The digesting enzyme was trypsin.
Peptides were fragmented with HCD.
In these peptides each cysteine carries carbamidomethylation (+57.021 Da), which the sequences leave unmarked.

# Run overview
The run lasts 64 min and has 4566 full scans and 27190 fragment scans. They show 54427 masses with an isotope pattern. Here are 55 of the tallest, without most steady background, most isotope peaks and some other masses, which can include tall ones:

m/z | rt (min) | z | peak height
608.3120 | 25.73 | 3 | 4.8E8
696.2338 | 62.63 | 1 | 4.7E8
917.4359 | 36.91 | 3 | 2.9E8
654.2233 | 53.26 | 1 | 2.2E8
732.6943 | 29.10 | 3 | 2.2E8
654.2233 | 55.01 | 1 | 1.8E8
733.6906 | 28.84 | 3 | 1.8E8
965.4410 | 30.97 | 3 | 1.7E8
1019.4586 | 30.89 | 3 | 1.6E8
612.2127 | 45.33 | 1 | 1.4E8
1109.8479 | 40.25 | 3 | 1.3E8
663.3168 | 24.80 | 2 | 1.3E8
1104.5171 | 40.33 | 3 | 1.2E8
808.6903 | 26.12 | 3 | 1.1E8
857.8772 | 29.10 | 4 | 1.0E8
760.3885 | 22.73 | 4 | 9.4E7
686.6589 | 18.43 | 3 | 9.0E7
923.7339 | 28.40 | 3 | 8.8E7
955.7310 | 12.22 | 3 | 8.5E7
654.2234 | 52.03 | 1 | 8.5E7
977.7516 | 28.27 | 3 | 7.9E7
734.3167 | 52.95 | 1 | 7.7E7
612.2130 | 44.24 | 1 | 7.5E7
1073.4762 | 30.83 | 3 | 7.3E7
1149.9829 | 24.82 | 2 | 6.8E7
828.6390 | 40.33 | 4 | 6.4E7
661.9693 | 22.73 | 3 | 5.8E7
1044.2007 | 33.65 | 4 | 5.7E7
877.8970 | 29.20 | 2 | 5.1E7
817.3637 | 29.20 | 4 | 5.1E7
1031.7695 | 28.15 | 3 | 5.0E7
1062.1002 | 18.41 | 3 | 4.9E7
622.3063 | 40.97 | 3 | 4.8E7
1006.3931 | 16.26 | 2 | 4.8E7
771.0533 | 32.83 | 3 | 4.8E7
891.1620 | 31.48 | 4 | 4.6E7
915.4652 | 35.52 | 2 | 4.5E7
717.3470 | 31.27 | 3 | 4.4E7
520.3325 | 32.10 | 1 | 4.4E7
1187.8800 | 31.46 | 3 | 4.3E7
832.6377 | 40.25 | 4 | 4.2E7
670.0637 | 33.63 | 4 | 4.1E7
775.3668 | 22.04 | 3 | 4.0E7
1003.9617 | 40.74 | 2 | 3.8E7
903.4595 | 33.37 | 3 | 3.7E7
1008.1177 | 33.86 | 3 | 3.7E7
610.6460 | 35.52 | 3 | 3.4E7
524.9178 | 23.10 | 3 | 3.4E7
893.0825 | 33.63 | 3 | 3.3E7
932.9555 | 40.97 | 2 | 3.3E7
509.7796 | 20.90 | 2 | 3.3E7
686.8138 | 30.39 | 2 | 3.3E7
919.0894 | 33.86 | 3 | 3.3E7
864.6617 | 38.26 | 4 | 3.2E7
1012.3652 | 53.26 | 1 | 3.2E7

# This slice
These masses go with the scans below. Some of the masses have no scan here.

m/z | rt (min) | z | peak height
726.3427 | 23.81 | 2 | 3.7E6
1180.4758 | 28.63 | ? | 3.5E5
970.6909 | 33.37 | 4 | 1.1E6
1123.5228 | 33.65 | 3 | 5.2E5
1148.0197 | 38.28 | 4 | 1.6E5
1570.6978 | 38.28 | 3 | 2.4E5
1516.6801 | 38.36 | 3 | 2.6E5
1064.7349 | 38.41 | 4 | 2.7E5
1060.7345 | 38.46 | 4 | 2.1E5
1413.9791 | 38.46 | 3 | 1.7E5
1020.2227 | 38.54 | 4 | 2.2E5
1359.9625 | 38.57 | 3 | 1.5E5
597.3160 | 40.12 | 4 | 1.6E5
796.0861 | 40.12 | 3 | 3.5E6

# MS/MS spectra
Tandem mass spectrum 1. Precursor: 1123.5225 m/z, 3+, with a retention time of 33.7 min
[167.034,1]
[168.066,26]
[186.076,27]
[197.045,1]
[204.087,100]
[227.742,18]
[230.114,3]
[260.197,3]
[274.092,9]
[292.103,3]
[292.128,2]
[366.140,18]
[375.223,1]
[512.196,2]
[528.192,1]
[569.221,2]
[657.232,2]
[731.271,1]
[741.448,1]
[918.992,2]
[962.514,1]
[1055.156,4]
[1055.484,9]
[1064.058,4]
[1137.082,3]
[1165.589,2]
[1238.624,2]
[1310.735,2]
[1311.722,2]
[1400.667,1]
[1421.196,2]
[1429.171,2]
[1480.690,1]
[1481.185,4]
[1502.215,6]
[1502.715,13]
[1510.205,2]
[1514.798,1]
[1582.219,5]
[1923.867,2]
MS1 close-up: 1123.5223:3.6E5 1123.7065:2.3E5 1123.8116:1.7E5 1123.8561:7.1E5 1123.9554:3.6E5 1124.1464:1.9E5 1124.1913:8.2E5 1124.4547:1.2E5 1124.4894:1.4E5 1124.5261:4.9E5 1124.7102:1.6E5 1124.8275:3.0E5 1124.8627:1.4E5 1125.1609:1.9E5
Suggested sequence: YQPINSTHELGPLVDLK, glycosylated (about 1445 Da of glycan, composition uncertain)
Posterior probability: 90%
Fragment ions: 168.066 [oxonium HexNAc-2H2O] | 186.076 [oxonium HexNAc-H2O] | 204.087 [oxonium HexNAc] | 260.197 [y2+] | 292.128 [b2+] | 366.140 [oxonium HexHexNAc] | 375.223 [y3+] | 512.196 [oxonium HexHexNAcFuc] | 528.192 [oxonium Hex2HexNAc] | 741.448 [y7+] | 962.514 [Y0++] | 1064.058 [Y1++] | 1137.082 [Y1+Fuc++] | 1165.589 [Y2++] | 1238.624 [Y2+Fuc++]

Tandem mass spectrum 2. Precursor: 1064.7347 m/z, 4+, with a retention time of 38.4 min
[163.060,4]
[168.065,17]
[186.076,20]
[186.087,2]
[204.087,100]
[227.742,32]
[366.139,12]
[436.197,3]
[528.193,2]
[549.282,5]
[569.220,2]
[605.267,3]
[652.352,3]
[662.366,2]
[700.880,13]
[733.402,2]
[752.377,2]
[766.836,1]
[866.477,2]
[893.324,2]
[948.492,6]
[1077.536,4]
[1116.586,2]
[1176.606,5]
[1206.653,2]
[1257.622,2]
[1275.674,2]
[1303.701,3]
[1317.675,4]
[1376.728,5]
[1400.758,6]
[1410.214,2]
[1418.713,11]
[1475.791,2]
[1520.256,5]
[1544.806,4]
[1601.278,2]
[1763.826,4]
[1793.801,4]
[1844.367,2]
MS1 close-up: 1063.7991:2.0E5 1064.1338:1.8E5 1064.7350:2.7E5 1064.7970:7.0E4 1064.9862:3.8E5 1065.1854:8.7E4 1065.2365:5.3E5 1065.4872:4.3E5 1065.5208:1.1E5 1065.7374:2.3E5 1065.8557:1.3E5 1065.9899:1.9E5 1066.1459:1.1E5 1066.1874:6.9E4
Suggested sequence: GSQGQFPLTQN[Glycan:HexNAc4Hex5]VTVVEGGTAILTCR
Posterior probability: 90%
Fragment ions: 168.065 [oxonium HexNAc-2H2O] | 186.076 [oxonium HexNAc-H2O] | 186.087 [int QG] | 204.087 [oxonium HexNAc] | 366.139 [oxonium HexHexNAc] | 436.197 [y3+] | 528.193 [oxonium Hex2HexNAc] | 549.282 [y4+] | 605.267 [b6+] | 662.366 [y5+] | 733.402 [y6+] | 948.492 [y9+] | 1077.536 [y10+] | 1176.606 [y11+] | 1257.622 [b12+] | 1275.674 [y12+] | 1376.728 [y13+] | 1418.713 [Y1++] | 1475.791 [y14+] | 1520.256 [Y2++] | 1601.278 [Y3++]

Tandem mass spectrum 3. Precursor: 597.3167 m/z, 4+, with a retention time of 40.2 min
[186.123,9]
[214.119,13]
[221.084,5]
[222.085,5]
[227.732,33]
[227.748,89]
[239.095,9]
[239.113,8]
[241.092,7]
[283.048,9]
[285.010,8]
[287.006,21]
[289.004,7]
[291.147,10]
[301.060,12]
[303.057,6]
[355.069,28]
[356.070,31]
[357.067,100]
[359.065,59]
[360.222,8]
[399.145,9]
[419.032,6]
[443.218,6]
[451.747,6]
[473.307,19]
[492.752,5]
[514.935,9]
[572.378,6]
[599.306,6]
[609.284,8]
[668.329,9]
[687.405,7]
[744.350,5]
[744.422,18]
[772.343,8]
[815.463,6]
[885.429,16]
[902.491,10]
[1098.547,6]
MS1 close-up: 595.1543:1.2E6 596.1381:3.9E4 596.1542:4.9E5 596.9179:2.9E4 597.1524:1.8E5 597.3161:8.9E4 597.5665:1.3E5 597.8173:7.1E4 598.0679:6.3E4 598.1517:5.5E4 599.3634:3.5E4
Suggested sequence: THCPIYLVNVSSISAGDVIAAAK
Posterior probability: 99%
Fragment ions: 214.119 [int AAA] | 239.113 [b2+] | 360.222 [y4+] | 399.145 [b3+] | 443.218 [b7++] | 451.747 [y10++] | 473.307 [y5+] | 492.752 [b8++] | 572.378 [y6+] | 599.306 [b10++] | 609.284 [b5+] | 687.405 [y7+] | 744.350 [a6+] | 744.422 [y8+] | 772.343 [b6+] | 815.463 [y9+] | 885.429 [b7+] | 902.491 [y10+] | 1098.547 [b9+]

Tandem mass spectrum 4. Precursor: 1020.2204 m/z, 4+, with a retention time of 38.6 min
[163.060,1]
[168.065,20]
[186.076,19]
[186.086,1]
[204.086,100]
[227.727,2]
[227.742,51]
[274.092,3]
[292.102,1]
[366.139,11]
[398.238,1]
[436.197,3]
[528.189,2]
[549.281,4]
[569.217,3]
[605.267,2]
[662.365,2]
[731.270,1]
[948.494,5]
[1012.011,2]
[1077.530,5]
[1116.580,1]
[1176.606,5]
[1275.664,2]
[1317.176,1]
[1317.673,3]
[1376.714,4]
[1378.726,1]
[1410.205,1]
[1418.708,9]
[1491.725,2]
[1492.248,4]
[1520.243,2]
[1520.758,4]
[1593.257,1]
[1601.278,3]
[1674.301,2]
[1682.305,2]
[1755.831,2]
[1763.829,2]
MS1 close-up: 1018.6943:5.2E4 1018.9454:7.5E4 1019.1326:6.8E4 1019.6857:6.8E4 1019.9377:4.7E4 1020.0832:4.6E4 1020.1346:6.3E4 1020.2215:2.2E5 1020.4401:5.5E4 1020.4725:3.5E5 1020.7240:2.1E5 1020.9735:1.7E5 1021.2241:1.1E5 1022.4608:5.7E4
Suggested sequence: GSQGQFPLTQNVTVVEGGTAILTCR plus an N-glycan near 1445 Da; its composition is open
Posterior probability: 90%
Fragment ions: 168.065 [oxonium HexNAc-2H2O] | 186.076 [oxonium HexNAc-H2O] | 186.086 [int QG] | 204.086 [oxonium HexNAc] | 366.139 [oxonium HexHexNAc] | 436.197 [y3+] | 528.189 [oxonium Hex2HexNAc] | 549.281 [y4+] | 605.267 [b6+] | 662.365 [y5+] | 948.494 [y9+] | 1077.530 [y10+] | 1176.606 [y11+] | 1275.664 [y12+] | 1317.176 [Y0++] | 1317.673 [Y0++ 13C] | 1376.714 [y13+] | 1418.708 [Y1++] | 1491.725 [Y1+Fuc++] | 1520.243 [Y2++] | 1520.758 [Y2++ 13C] | 1593.257 [Y2+Fuc++] | 1601.278 [Y3++] | 1682.305 [Y4++]

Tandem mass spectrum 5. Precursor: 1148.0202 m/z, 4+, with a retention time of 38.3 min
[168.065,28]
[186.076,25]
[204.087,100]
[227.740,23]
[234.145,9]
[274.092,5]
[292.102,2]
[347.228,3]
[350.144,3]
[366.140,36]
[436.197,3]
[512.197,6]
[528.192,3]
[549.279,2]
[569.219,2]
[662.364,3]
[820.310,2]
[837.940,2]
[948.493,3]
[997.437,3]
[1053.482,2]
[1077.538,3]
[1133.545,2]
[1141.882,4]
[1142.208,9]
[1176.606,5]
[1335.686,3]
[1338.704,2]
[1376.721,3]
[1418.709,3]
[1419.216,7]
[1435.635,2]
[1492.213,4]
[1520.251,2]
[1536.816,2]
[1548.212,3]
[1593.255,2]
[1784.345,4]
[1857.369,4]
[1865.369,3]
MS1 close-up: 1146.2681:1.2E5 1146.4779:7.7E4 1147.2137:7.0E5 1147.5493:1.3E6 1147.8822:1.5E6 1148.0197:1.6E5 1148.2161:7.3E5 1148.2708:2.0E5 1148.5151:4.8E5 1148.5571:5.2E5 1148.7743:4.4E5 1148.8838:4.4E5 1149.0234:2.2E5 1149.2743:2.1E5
Suggested sequence: GSQGQFPLTQNVTVVEGGTAILTCR, glycosylated (about 1956 Da of glycan, composition uncertain)
Posterior probability: 90%
Fragment ions: 168.065 [oxonium HexNAc-2H2O] | 186.076 [oxonium HexNAc-H2O] | 204.087 [oxonium HexNAc] | 366.140 [oxonium HexHexNAc] | 436.197 [y3+] | 512.197 [oxonium HexHexNAcFuc] | 528.192 [oxonium Hex2HexNAc] | 549.279 [y4+] | 662.364 [y5+] | 948.493 [y9+] | 1077.538 [y10+] | 1176.606 [y11+] | 1376.721 [y13+] | 1418.709 [Y1++] | 1419.216 [Y1++ 13C] | 1520.251 [Y2++]

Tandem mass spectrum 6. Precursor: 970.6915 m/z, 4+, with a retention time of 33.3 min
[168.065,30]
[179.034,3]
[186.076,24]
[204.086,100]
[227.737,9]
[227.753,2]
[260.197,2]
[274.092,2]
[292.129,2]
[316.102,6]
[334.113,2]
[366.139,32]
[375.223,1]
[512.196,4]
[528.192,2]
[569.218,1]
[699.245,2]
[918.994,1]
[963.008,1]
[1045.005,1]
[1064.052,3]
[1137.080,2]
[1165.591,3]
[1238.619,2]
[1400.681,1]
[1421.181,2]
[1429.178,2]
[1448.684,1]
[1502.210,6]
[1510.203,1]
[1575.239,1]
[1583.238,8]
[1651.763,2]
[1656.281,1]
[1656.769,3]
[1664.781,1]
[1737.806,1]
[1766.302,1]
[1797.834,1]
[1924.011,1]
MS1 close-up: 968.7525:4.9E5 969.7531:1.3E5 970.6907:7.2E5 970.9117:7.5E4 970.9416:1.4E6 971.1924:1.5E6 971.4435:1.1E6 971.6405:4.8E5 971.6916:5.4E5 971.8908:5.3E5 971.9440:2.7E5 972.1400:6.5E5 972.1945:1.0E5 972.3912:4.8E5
Suggested sequence: no reliable match

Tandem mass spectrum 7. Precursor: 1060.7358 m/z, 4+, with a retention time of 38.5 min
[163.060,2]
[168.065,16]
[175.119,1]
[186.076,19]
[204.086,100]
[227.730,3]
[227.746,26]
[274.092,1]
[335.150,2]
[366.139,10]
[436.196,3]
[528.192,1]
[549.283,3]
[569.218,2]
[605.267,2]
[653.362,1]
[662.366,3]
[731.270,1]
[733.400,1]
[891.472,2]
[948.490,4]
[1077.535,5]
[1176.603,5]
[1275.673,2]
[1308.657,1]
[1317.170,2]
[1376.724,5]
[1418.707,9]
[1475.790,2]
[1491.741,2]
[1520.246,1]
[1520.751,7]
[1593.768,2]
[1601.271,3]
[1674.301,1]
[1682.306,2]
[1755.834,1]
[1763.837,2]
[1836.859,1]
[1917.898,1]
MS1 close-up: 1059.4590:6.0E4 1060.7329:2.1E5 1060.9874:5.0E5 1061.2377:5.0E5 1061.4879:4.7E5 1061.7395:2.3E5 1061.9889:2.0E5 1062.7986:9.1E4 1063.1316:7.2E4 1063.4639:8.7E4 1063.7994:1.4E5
Suggested sequence: GSQGQFPLTQN[Glycan:HexNAc4Hex4Fuc1]VTVVEGGTAILTCR
Posterior probability: 90%
Fragment ions: 168.065 [oxonium HexNAc-2H2O] | 175.119 [y1+] | 186.076 [oxonium HexNAc-H2O] | 204.086 [oxonium HexNAc] | 335.150 [y2+] | 366.139 [oxonium HexHexNAc] | 436.196 [y3+] | 528.192 [oxonium Hex2HexNAc] | 549.283 [y4+] | 605.267 [b6+] | 653.362 [int PLTQNV] | 662.366 [y5+] | 733.400 [y6+] | 891.472 [y8+] | 948.490 [y9+] | 1077.535 [y10+] | 1176.603 [y11+] | 1275.673 [y12+] | 1317.170 [Y0++] | 1376.724 [y13+] | 1418.707 [Y1++] | 1475.790 [y14+] | 1491.741 [Y1+Fuc++] | 1520.246 [Y2++] | 1601.271 [Y3++] | 1682.306 [Y4++]

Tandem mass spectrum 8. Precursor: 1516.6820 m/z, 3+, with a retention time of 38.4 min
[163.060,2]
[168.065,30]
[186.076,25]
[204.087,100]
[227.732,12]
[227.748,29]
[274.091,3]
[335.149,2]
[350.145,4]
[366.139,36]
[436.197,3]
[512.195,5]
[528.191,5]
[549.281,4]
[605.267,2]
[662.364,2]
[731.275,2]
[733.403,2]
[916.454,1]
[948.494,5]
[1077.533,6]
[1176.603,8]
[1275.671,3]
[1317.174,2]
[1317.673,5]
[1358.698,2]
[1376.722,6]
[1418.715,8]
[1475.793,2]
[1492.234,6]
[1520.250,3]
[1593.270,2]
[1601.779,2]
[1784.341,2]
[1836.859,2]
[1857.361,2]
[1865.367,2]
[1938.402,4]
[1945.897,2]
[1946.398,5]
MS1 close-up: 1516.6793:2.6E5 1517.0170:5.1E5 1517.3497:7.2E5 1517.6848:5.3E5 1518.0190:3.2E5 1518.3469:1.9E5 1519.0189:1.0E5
Suggested sequence: GSQGQFPLTQNVTVVEGGTAILTCR, glycosylated (about 1915 Da of glycan, composition uncertain)
Posterior probability: 90%
Fragment ions: 168.065 [oxonium HexNAc-2H2O] | 186.076 [oxonium HexNAc-H2O] | 204.087 [oxonium HexNAc] | 335.149 [y2+] | 366.139 [oxonium HexHexNAc] | 436.197 [y3+] | 512.195 [oxonium HexHexNAcFuc] | 528.191 [oxonium Hex2HexNAc] | 549.281 [y4+] | 605.267 [b6+] | 662.364 [y5+] | 733.403 [y6+] | 916.454 [b9+] | 948.494 [y9+] | 1077.533 [y10+] | 1176.603 [y11+] | 1275.671 [y12+] | 1317.174 [Y0++] | 1317.673 [Y0++ 13C] | 1358.698 [y13-H2O+] | 1376.722 [y13+] | 1418.715 [Y1++] | 1475.793 [y14+] | 1520.250 [Y2++] | 1593.270 [Y2+Fuc++]

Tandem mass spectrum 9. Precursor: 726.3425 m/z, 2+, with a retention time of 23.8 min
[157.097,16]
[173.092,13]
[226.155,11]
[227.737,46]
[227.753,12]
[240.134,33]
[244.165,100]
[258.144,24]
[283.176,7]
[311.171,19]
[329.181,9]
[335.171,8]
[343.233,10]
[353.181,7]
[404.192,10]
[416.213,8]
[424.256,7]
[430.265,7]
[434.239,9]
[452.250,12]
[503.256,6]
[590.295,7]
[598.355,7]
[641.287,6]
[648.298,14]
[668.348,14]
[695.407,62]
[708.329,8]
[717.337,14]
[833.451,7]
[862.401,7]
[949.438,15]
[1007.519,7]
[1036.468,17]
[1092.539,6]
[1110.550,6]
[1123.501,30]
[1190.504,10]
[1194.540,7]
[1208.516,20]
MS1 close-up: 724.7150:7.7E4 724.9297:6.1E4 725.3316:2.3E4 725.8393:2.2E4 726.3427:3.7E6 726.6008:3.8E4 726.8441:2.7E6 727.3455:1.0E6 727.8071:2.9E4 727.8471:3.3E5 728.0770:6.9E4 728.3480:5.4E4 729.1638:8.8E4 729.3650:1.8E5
Suggested sequence: GVTASSSS[Phospho]PPASVPK
Posterior probability: 95%
Fragment ions: 157.097 [b2+] | 173.092 [int TA] | 226.155 [y2-H2O+] | 240.134 [b3-H2O+] | 244.165 [y2+] | 258.144 [b3+] | 311.171 [b4-H2O+] | 329.181 [b4+] | 343.233 [y3+] | 353.181 [int PPAS] | 416.213 [b5+] | 430.265 [y4+] | 452.250 [int PPASV] | 598.355 [y6+] | 648.298 [y13++] | 695.407 [y7+] | 717.337 [precursor-H2O++] | 862.401 [y8+] | 949.438 [y9+] | 1036.468 [y10+] | 1110.550 [b13-H3PO4+] | 1123.501 [y11+] | 1190.504 [b13-H2O+] | 1194.540 [y12+] | 1208.516 [b13+]

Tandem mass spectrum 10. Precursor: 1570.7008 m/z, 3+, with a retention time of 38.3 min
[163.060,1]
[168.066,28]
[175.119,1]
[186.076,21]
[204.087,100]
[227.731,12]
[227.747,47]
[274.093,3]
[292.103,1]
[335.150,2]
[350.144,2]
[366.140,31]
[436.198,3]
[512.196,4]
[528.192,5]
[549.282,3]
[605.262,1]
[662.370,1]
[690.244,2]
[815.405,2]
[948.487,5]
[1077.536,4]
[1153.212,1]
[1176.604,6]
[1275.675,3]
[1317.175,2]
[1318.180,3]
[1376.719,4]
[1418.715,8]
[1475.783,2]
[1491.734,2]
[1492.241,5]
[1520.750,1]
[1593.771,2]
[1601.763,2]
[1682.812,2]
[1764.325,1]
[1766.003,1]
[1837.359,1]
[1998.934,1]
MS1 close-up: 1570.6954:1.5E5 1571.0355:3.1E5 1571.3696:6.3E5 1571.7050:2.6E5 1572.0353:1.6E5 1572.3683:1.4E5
Suggested sequence: GSQGQFPLTQNVTVVEGGTAILTCR, glycosylated (about 2077 Da of glycan, composition uncertain)
Posterior probability: 90%
Fragment ions: 168.066 [oxonium HexNAc-2H2O] | 175.119 [y1+] | 186.076 [oxonium HexNAc-H2O] | 204.087 [oxonium HexNAc] | 335.150 [y2+] | 366.140 [oxonium HexHexNAc] | 436.198 [y3+] | 512.196 [oxonium HexHexNAcFuc] | 528.192 [oxonium Hex2HexNAc] | 549.282 [y4+] | 605.262 [b6+] | 662.370 [y5+] | 815.405 [b8+] | 948.487 [y9+] | 1077.536 [y10+] | 1176.604 [y11+] | 1275.675 [y12+] | 1317.175 [Y0++] | 1376.719 [y13+] | 1418.715 [Y1++] | 1475.783 [y14+] | 1491.734 [Y1+Fuc++] | 1492.241 [Y1+Fuc++ 13C]

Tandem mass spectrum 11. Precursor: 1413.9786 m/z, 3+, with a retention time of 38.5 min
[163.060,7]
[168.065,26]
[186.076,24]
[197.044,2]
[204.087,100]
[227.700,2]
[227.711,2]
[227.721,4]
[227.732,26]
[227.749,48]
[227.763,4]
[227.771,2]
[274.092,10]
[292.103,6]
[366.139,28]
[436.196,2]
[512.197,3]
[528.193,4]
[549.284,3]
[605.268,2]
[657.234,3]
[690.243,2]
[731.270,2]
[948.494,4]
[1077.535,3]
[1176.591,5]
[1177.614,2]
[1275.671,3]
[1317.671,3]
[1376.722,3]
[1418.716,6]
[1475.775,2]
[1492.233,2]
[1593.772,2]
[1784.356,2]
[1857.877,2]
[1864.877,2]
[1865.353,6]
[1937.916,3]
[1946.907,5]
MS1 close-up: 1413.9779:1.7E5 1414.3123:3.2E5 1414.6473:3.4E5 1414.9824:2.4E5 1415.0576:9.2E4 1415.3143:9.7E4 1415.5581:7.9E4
Suggested sequence: not identified

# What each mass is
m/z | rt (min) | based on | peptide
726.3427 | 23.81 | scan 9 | GVTASSSS[Phospho]PPASVPK
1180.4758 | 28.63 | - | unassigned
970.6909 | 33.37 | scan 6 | unassigned
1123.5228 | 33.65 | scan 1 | YQPINSTHELGPLVDLK plus an N-glycan near 1445 Da; its composition is open
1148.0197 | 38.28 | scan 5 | GSQGQFPLTQNVTVVEGGTAILTCR plus an N-glycan near 1956 Da; its composition is open
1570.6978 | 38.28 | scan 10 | GSQGQFPLTQNVTVVEGGTAILTCR plus an N-glycan near 2077 Da; its composition is open
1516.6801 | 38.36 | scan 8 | GSQGQFPLTQNVTVVEGGTAILTCR with an N-glycan of about 1915 Da, composition not settled
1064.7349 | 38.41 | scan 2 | GSQGQFPLTQN[Glycan:HexNAc4Hex5]VTVVEGGTAILTCR
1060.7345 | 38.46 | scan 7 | GSQGQFPLTQN[Glycan:HexNAc4Hex4Fuc1]VTVVEGGTAILTCR
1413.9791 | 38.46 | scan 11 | unassigned
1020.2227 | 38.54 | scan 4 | GSQGQFPLTQNVTVVEGGTAILTCR plus an N-glycan near 1445 Da; its composition is open
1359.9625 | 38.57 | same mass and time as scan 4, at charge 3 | GSQGQFPLTQNVTVVEGGTAILTCR plus an N-glycan near 1445 Da; its composition is open
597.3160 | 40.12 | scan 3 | THCPIYLVNVSSISAGDVIAAAK
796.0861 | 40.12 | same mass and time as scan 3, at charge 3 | THCPIYLVNVSSISAGDVIAAAK